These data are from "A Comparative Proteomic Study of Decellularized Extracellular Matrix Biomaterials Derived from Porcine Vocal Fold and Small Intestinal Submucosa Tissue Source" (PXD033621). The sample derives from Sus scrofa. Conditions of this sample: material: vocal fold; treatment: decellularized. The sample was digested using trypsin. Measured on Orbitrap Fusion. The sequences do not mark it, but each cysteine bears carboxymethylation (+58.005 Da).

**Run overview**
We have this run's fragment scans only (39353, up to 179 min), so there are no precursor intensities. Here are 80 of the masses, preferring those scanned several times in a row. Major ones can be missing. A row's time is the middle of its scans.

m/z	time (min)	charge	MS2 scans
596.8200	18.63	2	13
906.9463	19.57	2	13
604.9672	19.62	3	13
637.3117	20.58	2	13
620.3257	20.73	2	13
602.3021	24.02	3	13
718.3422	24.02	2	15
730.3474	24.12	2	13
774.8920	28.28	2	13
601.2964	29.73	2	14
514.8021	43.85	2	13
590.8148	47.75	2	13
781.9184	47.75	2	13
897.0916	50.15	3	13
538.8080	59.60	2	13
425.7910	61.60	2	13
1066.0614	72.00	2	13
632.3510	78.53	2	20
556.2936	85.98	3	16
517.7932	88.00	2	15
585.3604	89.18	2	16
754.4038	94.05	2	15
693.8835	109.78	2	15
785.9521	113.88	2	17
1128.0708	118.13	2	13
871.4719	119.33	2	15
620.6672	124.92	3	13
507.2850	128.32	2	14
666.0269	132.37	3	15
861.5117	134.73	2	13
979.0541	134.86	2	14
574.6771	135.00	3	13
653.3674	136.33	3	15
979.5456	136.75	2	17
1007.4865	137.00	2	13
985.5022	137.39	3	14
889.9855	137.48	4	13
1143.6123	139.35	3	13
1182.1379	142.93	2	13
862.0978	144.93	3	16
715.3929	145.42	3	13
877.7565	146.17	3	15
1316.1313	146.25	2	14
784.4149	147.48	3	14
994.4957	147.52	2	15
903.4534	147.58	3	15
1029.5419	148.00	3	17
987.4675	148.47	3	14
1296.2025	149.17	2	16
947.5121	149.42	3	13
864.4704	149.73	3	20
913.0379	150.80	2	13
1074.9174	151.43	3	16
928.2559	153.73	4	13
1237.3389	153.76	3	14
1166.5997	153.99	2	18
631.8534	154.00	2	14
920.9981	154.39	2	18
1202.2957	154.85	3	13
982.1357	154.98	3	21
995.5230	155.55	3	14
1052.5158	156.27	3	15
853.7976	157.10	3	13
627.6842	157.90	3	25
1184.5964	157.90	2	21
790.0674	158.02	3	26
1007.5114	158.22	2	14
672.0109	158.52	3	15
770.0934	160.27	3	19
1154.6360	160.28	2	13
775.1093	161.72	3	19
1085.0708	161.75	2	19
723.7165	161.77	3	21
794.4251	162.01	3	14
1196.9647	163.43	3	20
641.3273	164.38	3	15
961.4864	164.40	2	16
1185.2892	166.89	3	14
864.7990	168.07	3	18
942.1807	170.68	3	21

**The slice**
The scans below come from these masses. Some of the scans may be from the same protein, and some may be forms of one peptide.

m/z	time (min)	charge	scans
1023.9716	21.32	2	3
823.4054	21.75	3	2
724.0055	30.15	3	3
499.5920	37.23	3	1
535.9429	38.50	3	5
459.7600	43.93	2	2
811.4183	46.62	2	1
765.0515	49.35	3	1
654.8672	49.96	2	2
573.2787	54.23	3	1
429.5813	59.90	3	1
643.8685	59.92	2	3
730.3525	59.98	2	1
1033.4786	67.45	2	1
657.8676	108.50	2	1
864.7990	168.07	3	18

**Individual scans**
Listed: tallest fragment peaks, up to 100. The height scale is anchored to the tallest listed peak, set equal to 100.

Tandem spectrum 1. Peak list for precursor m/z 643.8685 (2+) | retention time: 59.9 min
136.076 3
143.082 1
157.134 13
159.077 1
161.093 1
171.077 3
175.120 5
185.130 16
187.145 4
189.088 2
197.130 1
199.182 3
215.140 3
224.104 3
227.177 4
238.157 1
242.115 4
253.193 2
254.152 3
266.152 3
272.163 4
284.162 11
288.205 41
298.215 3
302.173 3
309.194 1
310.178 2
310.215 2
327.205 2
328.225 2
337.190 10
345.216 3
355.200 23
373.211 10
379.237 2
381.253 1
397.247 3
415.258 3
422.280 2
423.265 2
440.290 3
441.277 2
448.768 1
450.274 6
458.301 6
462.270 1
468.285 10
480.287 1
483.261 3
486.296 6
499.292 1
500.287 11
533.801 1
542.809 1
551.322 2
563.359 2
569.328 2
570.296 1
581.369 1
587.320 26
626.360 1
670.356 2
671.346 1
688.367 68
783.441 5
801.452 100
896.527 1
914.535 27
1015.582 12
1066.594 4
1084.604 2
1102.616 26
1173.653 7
Peak assignments: 175.120: y1; 288.205: y2; 500.287: y4; 587.320: y5; 688.367: y6; 801.452: y7; 914.535: y8; 1015.582: y9; 1102.616: y10; 1173.653: y11; 185.130: b2; 272.163: b3; 373.211: b4; 486.296: b5; 483.261: y4-NH3; 570.296: y5-NH3; 670.356: y6-H2O; 671.346: y6-NH3; 783.441: y7-H2O; 896.527: y8-H2O; 448.768: y8-H2O(2+); 499.292: y9-H2O(2+); 1084.604: y10-H2O; 542.809: y10-H2O(2+); 254.152: b3-H2O; 355.200: b4-H2O; 468.285: b5-H2O; 581.369: b6-H2O; 157.134: a2; 345.216: a4; 458.301: a5; 159.077: internal-AS; 161.093: internal-ST-CO; 171.077: internal-ST-H2O; 187.145: internal-TI-CO; 189.088: internal-ST; 197.130: internal-TI-H2O; 199.182: internal-IL-CO; 215.140: internal-TI; 227.177: internal-IL; 284.162: internal-STI-H2O; 302.173: internal-STI; 310.215: internal-TIL-H2O; 328.225: internal-TIL; 415.258: internal-STIL
Sequence: IASTILTSPDLR (near certain)
Source protein: Aspartate aminotransferase, mitochondrial (GOT2, P00506)

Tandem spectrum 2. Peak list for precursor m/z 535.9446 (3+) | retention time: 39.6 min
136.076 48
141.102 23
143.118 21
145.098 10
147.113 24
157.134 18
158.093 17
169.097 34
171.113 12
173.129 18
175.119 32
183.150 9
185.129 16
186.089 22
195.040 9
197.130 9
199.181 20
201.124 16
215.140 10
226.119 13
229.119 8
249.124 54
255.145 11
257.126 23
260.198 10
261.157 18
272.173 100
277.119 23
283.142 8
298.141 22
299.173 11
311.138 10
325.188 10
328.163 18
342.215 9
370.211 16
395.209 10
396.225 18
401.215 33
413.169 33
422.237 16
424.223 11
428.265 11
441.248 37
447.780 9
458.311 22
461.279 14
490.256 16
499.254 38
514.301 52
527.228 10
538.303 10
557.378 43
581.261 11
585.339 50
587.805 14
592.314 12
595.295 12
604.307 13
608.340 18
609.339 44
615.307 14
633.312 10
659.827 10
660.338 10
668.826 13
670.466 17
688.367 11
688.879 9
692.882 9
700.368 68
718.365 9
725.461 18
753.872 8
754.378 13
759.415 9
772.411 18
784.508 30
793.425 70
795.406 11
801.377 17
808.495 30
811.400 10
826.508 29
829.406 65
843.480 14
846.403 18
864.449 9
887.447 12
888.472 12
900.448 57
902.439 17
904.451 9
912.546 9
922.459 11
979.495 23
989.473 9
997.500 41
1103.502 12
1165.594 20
Peak assignments: 175.119: y1; 272.173: y2; 401.215: y3; 514.301: y4; 585.339: y5; 700.368: y6; 829.406: y7; 900.448: y8; 997.500: y9; 499.254: y9(2+); 1165.594: y11; 185.129: b2; 299.173: b3; 370.211: b4; 441.248: b5; 538.303: b6; 609.339: b7; 158.093: y1-NH3; 255.145: y2-NH3; 811.400: y7-H2O; 979.495: y9-H2O; 424.223: b5-NH3; 592.314: b7-NH3; 759.415: b9-H2O; 157.134: a2; 342.215: a4; 257.126: internal-ANA; 298.141: internal-PAE; 328.163: internal-ANAA; 413.169: internal-PAED; 581.261: internal-PAPAED
Sequence: LANAAPAPAEDAIEPR (near certain)
Source protein: Polymeric immunoglobulin receptor (Q9N2H7)

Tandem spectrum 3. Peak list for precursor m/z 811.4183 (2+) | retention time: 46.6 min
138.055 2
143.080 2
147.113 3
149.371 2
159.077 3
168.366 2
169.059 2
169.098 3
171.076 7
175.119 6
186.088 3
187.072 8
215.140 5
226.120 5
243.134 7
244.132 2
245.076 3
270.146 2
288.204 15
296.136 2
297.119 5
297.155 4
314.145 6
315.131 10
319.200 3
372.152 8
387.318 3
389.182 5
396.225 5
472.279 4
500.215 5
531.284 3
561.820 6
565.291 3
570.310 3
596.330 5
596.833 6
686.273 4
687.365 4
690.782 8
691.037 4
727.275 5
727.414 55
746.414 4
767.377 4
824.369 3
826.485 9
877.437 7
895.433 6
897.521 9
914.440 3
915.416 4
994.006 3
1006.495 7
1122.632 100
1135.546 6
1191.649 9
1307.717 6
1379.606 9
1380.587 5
Peak assignments: 175.119: y1; 288.204: y2; 531.284: y5; 727.414: y7; 826.485: y8; 897.521: y9; 1122.632: y11; 561.820: y11(2+); 1307.717: y13; 187.072: b2; 315.131: b3; 372.152: b4; 500.215: b5; 895.433: b9; 169.059: b2-H2O; 297.119: b3-H2O; 159.077: a2; 186.088: internal-QG; 226.120: internal-QP; 297.155: internal-PQA; 314.145: internal-QGQ; 396.225: internal-PQAV
Sequence: DAQGQPQAVPVAGDLR (near certain)
Source protein: Tenascin XB (TNXB, A0A8D0Q1S3)

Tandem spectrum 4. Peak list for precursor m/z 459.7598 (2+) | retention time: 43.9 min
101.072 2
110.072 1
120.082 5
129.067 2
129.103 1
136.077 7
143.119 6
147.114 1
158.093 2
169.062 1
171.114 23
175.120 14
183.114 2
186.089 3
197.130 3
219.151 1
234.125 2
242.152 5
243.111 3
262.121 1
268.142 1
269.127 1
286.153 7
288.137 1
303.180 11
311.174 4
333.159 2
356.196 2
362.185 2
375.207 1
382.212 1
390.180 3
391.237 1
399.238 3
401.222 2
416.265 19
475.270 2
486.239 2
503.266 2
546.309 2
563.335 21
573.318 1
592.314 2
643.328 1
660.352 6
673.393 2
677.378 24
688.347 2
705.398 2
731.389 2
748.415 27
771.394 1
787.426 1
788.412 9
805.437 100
Peak assignments: 175.120: y1; 303.180: y2; 416.265: y3; 563.335: y4; 677.378: y5; 748.415: y6; 805.437: y7; 171.114: b2; 242.152: b3; 356.196: b4; 503.266: b5; 158.093: y1-NH3; 286.153: y2-NH3; 399.238: y3-NH3; 546.309: y4-NH3; 660.352: y5-NH3; 731.389: y6-NH3; 788.412: y7-NH3; 486.239: b5-NH3; 143.119: a2; 475.270: a5; 129.067: internal-GA; 186.089: internal-AN; 234.125: internal-NF-CO; 243.111: internal-GAN; 262.121: internal-NF; 333.159: internal-ANF; 375.207: internal-NFL; 390.180: internal-GANF; 101.072: immonium Q; 120.082: immonium F
Sequence: IGANFLQR (near certain)
Source protein: Aspartate aminotransferase, mitochondrial (GOT2, P00506)

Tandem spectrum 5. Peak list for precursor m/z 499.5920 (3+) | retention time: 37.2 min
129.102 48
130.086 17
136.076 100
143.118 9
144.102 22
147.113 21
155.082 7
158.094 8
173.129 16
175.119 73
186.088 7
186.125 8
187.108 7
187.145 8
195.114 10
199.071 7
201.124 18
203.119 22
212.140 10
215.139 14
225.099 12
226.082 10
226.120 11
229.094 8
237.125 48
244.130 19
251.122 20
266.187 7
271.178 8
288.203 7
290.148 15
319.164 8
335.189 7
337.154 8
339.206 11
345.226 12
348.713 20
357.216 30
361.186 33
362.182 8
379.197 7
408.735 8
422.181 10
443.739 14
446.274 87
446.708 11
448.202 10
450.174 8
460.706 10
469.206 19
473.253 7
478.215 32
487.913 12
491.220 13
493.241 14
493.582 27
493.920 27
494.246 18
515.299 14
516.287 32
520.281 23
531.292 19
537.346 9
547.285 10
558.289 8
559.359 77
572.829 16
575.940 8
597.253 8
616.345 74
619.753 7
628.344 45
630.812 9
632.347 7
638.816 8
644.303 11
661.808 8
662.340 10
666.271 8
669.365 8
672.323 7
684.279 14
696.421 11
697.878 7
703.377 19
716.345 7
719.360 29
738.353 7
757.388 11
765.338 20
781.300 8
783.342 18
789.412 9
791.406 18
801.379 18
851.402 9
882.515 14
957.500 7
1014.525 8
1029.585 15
Peak assignments: 175.119: y1; 288.203: y2; 345.226: y3; 446.274: y4; 559.359: y5; 696.421: y6; 348.713: y6(2+); 882.515: y8; 1029.585: y9; 515.299: y9(2+); 158.094: y1-NH3; 271.178: y2-NH3; 226.082: b2-H2O; 450.174: b4-H2O; 597.253: b5-H2O; 684.279: b6-H2O; 783.342: b7-H2O; 460.706: b8-H2O(2+); 493.582: p-H2O(3+); 493.920: p-NH3(3+)
Sequence: ENSHFSVHITGLR (near certain)
Source protein: Polymeric immunoglobulin receptor (Q9N2H7)

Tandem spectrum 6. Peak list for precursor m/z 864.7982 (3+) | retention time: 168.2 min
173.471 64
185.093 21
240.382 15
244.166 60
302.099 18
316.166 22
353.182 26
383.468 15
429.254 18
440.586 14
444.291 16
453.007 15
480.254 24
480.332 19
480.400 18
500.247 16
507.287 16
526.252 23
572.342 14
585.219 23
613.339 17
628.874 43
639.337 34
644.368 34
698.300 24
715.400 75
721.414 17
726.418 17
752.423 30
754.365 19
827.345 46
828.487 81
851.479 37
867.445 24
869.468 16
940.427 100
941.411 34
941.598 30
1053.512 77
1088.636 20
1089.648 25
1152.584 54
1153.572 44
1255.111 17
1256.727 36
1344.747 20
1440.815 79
Peak assignments: -
Sequence: no reliable match

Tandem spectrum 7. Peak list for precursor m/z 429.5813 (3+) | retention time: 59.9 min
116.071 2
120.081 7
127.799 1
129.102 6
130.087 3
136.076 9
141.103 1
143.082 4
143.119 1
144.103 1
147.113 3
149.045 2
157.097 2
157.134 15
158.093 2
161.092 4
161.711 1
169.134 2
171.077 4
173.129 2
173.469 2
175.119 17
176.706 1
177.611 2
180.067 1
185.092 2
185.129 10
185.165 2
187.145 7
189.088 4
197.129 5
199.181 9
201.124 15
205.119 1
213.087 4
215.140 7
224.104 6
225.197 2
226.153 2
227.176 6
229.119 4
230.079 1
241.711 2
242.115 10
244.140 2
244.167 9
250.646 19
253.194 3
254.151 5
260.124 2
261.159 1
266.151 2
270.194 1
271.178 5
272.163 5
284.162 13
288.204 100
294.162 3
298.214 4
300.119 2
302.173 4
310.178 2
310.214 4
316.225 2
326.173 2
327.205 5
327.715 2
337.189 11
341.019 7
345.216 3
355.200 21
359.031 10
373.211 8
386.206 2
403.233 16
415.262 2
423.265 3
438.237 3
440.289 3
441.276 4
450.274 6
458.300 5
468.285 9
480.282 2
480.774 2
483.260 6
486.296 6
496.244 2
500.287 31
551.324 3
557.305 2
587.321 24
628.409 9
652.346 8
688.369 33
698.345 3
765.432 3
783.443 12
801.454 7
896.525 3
Same neutral mass as scan 1, in a different charge state and at about the same time. The peaks in common include scan 1's b4, b5, y1, y2, y4, y5, y6 and y7.
Peak assignments: 175.119: y1; 288.204: y2; 403.233: y3; 500.287: y4; 250.646: y4(2+); 587.321: y5; 294.162: y5(2+); 688.369: y6; 801.454: y7; 185.129: b2; 272.163: b3; 373.211: b4; 486.296: b5; 158.093: y1-NH3; 270.194: y2-H2O; 271.178: y2-NH3; 386.206: y3-NH3; 483.260: y4-NH3; 783.443: y7-H2O; 896.525: y8-H2O; 254.151: b3-H2O; 355.200: b4-H2O; 468.285: b5-H2O; 157.134: a2; 244.167: a3; 345.216: a4; 458.300: a5; 157.097: internal-SP-CO; 161.092: internal-ST-CO; 171.077: internal-ST-H2O; 185.092: internal-SP; 187.145: internal-TI-CO; 189.088: internal-ST; 197.129: internal-TI-H2O; 199.181: internal-IL-CO; 201.124: internal-DL-CO; 213.087: internal-PD; 215.140: internal-TI; 227.176: internal-IL; 229.119: internal-DL; 242.115: internal-AST-H2O; 260.124: internal-AST; 284.162: internal-STI-H2O; 300.119: internal-SPD; 302.173: internal-STI; 326.173: internal-PDL
Sequence: IASTILTSPDLR (near certain)
Source protein: Aspartate aminotransferase, mitochondrial (GOT2, P00506)

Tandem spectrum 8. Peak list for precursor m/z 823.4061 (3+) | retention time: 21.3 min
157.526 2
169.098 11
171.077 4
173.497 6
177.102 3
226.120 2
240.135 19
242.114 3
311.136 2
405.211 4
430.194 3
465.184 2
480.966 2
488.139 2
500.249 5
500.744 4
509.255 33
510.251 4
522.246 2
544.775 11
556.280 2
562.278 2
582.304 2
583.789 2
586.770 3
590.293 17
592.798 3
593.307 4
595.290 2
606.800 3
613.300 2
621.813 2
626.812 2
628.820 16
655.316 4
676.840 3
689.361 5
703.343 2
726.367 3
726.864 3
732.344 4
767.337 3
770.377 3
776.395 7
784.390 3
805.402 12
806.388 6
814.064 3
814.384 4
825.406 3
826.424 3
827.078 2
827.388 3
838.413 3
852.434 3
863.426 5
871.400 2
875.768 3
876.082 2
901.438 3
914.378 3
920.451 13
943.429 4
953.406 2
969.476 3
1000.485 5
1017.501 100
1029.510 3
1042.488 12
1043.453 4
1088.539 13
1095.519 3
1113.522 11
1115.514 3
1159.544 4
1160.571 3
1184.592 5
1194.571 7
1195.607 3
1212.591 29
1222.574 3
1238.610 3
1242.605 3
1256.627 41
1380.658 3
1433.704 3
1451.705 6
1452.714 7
Peak assignments: 405.211: y5; 590.293: y7; 689.361: y8; 776.395: y9; 863.426: y10; 920.451: y11; 1017.501: y12; 509.255: y12(2+); 1088.539: y13; 544.775: y13(2+); 1256.627: y15; 628.820: y15(2+); 825.406: b9; 969.476: b11; 1113.522: b13; 1212.591: b14; 606.800: b14(2+); 726.367: b17(2+); 1000.485: y12-NH3; 500.249: y12-H2O(2+); 500.744: y12-NH3(2+); 1238.610: y15-H2O; 770.377: y19-NH3(2+); 1095.519: b13-H2O; 1194.571: b14-H2O; 1433.704: b17-H2O; 838.413: b20-NH3(2+); 1184.592: a14; 169.098: internal-PA; 226.120: internal-GPA; 240.135: internal-PAA; 242.114: internal-PGS; 430.194: internal-KDGE; 726.864: b17(2+) isotope
Sequence: AVKDGEGPASGSGVPAAPGSSVGQGGGSK (very likely)
Source protein: Polymeric immunoglobulin receptor (Q9N2H7)

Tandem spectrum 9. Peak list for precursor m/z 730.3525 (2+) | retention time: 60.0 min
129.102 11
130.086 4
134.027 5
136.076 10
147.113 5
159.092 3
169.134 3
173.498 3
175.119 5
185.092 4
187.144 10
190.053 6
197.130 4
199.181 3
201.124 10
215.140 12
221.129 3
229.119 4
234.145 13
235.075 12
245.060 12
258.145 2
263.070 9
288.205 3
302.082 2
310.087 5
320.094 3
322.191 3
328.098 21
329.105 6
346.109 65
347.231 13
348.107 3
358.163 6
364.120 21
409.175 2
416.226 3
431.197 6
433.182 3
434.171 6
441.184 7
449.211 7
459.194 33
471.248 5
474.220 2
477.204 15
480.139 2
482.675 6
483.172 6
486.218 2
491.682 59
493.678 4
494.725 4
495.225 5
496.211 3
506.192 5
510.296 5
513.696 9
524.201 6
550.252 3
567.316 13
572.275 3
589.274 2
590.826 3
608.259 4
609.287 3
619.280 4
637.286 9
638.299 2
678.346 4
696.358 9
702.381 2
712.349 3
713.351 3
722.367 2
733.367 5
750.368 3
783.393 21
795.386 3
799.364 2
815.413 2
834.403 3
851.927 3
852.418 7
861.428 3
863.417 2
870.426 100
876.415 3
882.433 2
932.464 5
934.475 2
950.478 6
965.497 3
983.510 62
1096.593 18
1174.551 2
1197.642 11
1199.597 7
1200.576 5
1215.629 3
Peak assignments: 147.113: y1; 234.145: y2; 347.231: y3; 510.296: y4; 567.316: y5; 696.358: y6; 783.393: y7; 870.426: y8; 983.510: y9; 1096.593: y10; 1197.642: y11; 263.070: b2; 364.120: b3; 477.204: b4; 129.102: y1-H2O; 130.086: y1-NH3; 678.346: y6-H2O; 852.418: y8-H2O; 965.497: y9-H2O; 245.060: b2-H2O; 346.109: b3-H2O; 459.194: b4-H2O; 572.275: b5-H2O; 134.027: a1; 235.075: a2; 449.211: a4; 187.144: internal-TL-CO; 197.130: internal-TL-H2O; 201.124: internal-IS; 215.140: internal-TL; 136.076: immonium Y
Sequence: CTTLISSEGYISK (near certain)
Source protein: Polymeric immunoglobulin receptor (Q9N2H7)

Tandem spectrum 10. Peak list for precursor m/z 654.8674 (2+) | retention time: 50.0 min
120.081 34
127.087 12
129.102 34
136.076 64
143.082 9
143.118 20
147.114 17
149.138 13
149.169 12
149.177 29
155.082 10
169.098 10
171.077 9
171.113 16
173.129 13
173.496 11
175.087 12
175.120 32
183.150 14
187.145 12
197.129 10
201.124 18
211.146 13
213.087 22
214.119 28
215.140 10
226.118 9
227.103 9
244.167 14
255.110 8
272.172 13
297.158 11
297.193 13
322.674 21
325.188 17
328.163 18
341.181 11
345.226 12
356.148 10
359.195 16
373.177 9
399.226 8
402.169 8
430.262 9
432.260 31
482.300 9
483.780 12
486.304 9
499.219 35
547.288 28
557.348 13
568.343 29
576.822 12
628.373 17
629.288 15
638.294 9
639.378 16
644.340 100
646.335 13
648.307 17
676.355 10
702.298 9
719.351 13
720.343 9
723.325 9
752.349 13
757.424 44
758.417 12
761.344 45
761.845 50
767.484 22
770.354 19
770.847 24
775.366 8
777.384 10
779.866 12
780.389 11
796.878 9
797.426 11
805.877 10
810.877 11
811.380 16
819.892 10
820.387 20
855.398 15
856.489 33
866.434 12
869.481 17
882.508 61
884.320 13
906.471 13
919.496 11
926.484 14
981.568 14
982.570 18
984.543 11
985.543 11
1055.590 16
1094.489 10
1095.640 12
Peak assignments: 175.120: y1; 272.172: y2; 557.348: y5; 628.373: y6; 757.424: y7; 856.489: y8; 984.543: y9; 1055.590: y10; 576.822: y11(2+); 325.188: b4; 483.780: y9-H2O(2+); 129.102: a2; 297.193: a4; 985.543: y9 isotope
Sequence: VGPAQVEALTAPR (very likely)
Source protein: Tenascin XB (TNXB, A0A8D0Q1S3)

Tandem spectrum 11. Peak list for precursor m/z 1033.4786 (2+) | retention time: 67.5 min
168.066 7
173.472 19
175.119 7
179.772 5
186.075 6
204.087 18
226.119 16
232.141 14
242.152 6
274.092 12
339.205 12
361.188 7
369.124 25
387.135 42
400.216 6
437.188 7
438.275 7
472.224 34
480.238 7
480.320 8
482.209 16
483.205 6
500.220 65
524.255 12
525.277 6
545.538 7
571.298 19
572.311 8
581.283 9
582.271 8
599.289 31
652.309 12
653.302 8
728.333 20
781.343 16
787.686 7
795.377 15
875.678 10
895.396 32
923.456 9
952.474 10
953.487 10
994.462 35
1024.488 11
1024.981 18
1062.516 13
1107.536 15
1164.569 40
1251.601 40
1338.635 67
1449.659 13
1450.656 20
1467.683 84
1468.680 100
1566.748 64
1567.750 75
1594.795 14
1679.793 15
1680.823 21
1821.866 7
Peak assignments: 175.119: y1; 232.141: y2; 361.188: y3; 524.255: y4; 652.309: y5; 781.343: y6; 895.396: y7; 994.462: y8; 1107.536: y9; 1164.569: y10; 1251.601: y11; 1338.635: y12; 1467.683: y13; 1566.748: y14; 387.135: b3; 500.220: b4; 599.289: b5; 728.333: b6; 1449.659: y13-H2O; 1450.656: y13-NH3; 369.124: b3-H2O; 482.209: b4-H2O; 581.283: b5-H2O; 472.224: a4; 571.298: a5; 1024.488: p-H2O(2+); 1024.981: p-NH3(2+); 226.119: internal-PQ; 242.152: internal-QL; 339.205: internal-PQL; 438.275: internal-PQLV; 1468.680: y13 isotope; 1567.750: y14 isotope
Sequence: CPQLVESSGLVNEQYEGR (near certain)
Source protein: Polymeric immunoglobulin receptor (Q9N2H7)

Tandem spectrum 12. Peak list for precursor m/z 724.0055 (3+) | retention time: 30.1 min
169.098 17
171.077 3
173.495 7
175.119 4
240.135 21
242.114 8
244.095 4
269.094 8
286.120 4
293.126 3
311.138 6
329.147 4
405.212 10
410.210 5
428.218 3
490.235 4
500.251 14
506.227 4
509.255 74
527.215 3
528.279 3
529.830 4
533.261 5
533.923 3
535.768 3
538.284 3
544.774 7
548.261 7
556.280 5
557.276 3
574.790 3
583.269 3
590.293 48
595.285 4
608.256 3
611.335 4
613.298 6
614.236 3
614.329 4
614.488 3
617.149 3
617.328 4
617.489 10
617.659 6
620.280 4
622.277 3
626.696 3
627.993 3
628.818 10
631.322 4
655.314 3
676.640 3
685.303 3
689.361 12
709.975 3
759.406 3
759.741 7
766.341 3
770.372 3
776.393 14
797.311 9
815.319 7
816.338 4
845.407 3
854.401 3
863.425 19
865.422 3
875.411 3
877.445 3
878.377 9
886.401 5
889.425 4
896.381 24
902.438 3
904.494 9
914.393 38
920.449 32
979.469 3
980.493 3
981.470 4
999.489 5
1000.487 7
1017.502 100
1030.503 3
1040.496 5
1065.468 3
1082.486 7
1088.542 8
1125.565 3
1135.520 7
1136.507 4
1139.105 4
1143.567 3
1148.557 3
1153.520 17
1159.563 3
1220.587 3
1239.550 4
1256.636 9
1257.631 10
Relative to scan 8, the neutral mass is about 298.20 Da lighter. The peaks in common include scan 8's y10, y11, y12, y12(2+), y13, y13(2+), y15 and y15(2+). Moved by the same mass: scan 8's b9 to 527.215 (b6 here), b13 to 815.319 (b10 here), b14 to 914.393 (b11 here).
Peak assignments: 405.212: y5; 590.293: y7; 689.361: y8; 776.393: y9; 863.425: y10; 920.449: y11; 1017.502: y12; 509.255: y12(2+); 1088.542: y13; 544.774: y13(2+); 1159.563: y14; 1256.636: y15; 628.818: y15(2+); 999.489: y24(2+); 527.215: b6; 614.236: b7; 815.319: b10; 914.393: b11; 1082.486: b13; 1153.520: b14; 845.407: y10-H2O; 902.438: y11-H2O; 1000.487: y12-NH3; 500.251: y12-H2O(2+); 535.768: y13-H2O(2+); 770.372: y19-NH3(2+); 797.311: b10-H2O; 896.381: b11-H2O; 1135.520: b14-H2O; 886.401: a11; 169.098: internal-PA; 240.135: internal-PAA; 242.114: internal-PGS; 244.095: internal-GEG; 329.147: internal-PGSS; 428.218: internal-PGSSV; 1257.631: y15 isotope
Sequence: DGEGPASGSGVPAAPGSSVGQGGGSK (near certain)
Source protein: Polymeric immunoglobulin receptor (Q9N2H7)

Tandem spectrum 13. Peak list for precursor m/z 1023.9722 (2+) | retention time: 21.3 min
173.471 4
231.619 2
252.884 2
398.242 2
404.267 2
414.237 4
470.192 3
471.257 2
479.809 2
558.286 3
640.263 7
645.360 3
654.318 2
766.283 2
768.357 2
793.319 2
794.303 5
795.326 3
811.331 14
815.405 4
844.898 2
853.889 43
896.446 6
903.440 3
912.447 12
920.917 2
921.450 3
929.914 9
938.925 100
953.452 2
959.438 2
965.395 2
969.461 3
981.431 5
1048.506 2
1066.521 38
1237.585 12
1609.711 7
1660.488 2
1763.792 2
Peak assignments: -
Sequence: none found

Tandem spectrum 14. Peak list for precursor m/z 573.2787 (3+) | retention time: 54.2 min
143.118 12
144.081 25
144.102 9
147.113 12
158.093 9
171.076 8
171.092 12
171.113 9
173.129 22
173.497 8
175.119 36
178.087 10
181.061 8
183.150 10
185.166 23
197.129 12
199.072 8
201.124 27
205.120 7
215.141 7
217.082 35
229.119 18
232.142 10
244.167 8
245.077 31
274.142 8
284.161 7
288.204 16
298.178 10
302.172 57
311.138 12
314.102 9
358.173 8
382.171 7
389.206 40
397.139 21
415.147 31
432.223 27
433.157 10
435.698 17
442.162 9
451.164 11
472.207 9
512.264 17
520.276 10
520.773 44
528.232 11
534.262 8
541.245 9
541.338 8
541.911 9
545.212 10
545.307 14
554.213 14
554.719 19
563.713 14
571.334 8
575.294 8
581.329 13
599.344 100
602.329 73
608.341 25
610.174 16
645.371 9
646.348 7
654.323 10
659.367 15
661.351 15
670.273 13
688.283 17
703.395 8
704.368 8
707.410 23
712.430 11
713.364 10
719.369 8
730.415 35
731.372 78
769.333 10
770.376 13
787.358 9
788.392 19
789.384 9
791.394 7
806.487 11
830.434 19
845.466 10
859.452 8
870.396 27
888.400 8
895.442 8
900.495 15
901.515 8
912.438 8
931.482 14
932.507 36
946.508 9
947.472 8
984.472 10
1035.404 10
Peak assignments: 175.119: y1; 232.142: y2; 432.223: y4; 545.307: y5; 602.329: y6; 731.372: y7; 830.434: y8; 931.482: y9; 472.207: b5; 688.283: b7; 787.358: b8; 888.400: b9; 158.093: y1-NH3; 713.364: y7-H2O; 670.273: b7-H2O; 769.333: b8-H2O; 870.396: b9-H2O
Sequence: VGGEESEVTVEGLEAGR (near certain)
Source protein: Tenascin XB (TNXB, A0A8D0Q1S3)
Likely co-fragmented peptide: NKDPLNETVVGLYQK (3+, m/z 573.31): 147.113: y1; 358.173: b3; 608.341: y5; 707.410: y6; 806.487: y7

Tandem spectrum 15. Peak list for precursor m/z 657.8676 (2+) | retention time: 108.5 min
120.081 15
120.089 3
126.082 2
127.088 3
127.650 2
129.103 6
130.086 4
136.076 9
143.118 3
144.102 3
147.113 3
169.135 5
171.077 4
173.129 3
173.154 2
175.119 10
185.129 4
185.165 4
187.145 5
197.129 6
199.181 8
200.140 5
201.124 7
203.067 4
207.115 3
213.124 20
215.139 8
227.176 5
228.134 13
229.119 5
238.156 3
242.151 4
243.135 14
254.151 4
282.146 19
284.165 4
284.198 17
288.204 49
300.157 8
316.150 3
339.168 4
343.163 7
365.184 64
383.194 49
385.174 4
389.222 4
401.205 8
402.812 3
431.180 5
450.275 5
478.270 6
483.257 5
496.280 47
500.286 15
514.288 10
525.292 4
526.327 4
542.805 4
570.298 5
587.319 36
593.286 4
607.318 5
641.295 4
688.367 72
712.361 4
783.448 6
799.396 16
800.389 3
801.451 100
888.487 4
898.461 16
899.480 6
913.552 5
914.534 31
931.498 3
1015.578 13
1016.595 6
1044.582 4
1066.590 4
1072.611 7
Relative to scan 1, this peptide measures about 28.00 Da heavier. Recurring here: scan 1's y1, y2, y4, y5, y6, y7, y8 and y9. Moved by the same mass: scan 1's b2 to 213.124, b3 to 300.157, b4 to 401.205, b5 to 514.288.
Peak assignments: 175.119: y1; 288.204: y2; 500.286: y4; 587.319: y5; 688.367: y6; 801.451: y7; 914.534: y8; 1015.578: y9; 213.124: b2; 300.157: b3; 401.205: b4; 514.288: b5; 483.257: y4-NH3; 542.805: y10-H2O(2+); 282.146: b3-H2O; 383.194: b4-H2O; 496.280: b5-H2O; 185.129: a2; 187.145: internal-TI-CO; 197.129: internal-TI-H2O; 199.181: internal-IL-CO; 201.124: internal-DL-CO; 215.139: internal-TI; 227.176: internal-IL; 229.119: internal-DL
Sequence: [+27.9949]-IASTILTSPDLR (very likely)
Source protein: Aspartate aminotransferase, mitochondrial (GOT2, P00506)

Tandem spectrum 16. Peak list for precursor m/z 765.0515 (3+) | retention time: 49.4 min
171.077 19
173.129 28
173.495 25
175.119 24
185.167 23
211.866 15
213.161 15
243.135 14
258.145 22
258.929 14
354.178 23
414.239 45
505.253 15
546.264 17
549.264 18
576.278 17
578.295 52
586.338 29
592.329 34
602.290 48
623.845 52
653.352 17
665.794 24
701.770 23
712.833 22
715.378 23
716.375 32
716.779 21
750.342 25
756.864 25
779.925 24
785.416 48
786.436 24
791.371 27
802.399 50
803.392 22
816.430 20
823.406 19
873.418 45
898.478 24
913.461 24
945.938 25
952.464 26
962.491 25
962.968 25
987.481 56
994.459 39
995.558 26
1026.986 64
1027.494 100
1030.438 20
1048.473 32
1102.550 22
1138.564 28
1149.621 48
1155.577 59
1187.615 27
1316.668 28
Peak assignments: 175.119: y1; 602.290: y6; 715.378: y7; 802.399: y8; 987.481: y10; 1155.577: y12; 578.295: y12(2+); 913.461: b10; 1138.564: b13; 952.464: b11-H2O; 258.145: internal-VSA; 354.178: internal-PAGQ
Sequence: LGPVSAEGTTGPAPAGQSLGESGPR (very likely)
Source protein: Tenascin XB (TNXB, A0A8D0Q1S3)

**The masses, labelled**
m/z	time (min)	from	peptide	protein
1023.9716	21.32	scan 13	unlabelled	-
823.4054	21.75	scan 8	AVKDGEGPASGSGVPAAPGSSVGQGGGSK	Polymeric immunoglobulin receptor (Q9N2H7)
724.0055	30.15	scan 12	DGEGPASGSGVPAAPGSSVGQGGGSK	Polymeric immunoglobulin receptor (Q9N2H7)
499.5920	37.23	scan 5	ENSHFSVHITGLR	Polymeric immunoglobulin receptor (Q9N2H7)
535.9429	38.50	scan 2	LANAAPAPAEDAIEPR	Polymeric immunoglobulin receptor (Q9N2H7)
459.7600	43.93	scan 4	IGANFLQR	GOT2
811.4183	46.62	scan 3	DAQGQPQAVPVAGDLR	TNXB
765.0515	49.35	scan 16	LGPVSAEGTTGPAPAGQSLGESGPR	TNXB
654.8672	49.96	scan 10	VGPAQVEALTAPR	TNXB
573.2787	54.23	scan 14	VGGEESEVTVEGLEAGR	TNXB
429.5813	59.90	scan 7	IASTILTSPDLR	GOT2
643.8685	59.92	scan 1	IASTILTSPDLR	GOT2
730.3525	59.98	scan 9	CTTLISSEGYISK	Polymeric immunoglobulin receptor (Q9N2H7)
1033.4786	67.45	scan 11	CPQLVESSGLVNEQYEGR	Polymeric immunoglobulin receptor (Q9N2H7)
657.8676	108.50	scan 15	[+27.9949]-IASTILTSPDLR	GOT2
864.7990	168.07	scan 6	unlabelled	-

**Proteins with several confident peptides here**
- Scans 1, 4, 7 and 15: 2 peptides of Aspartate aminotransferase, mitochondrial (GOT2, P00506). These scans cover residues 140-147 and 326-337 of its 430 residues.
- Scans 2, 5, 8, 9, 11 and 12: 6 peptides of Polymeric immunoglobulin receptor (Q9N2H7). These scans cover residues 64-76, 299-311, 390-407, 569-584 and 604-632 of its 758 residues.
- Scans 3, 10, 14 and 16: 4 peptides of Tenascin XB (TNXB, A0A8D0Q1S3). These scans cover residues 1521-1537, 2058-2070, 3188-3203 and 3526-3550 of its 4137 residues.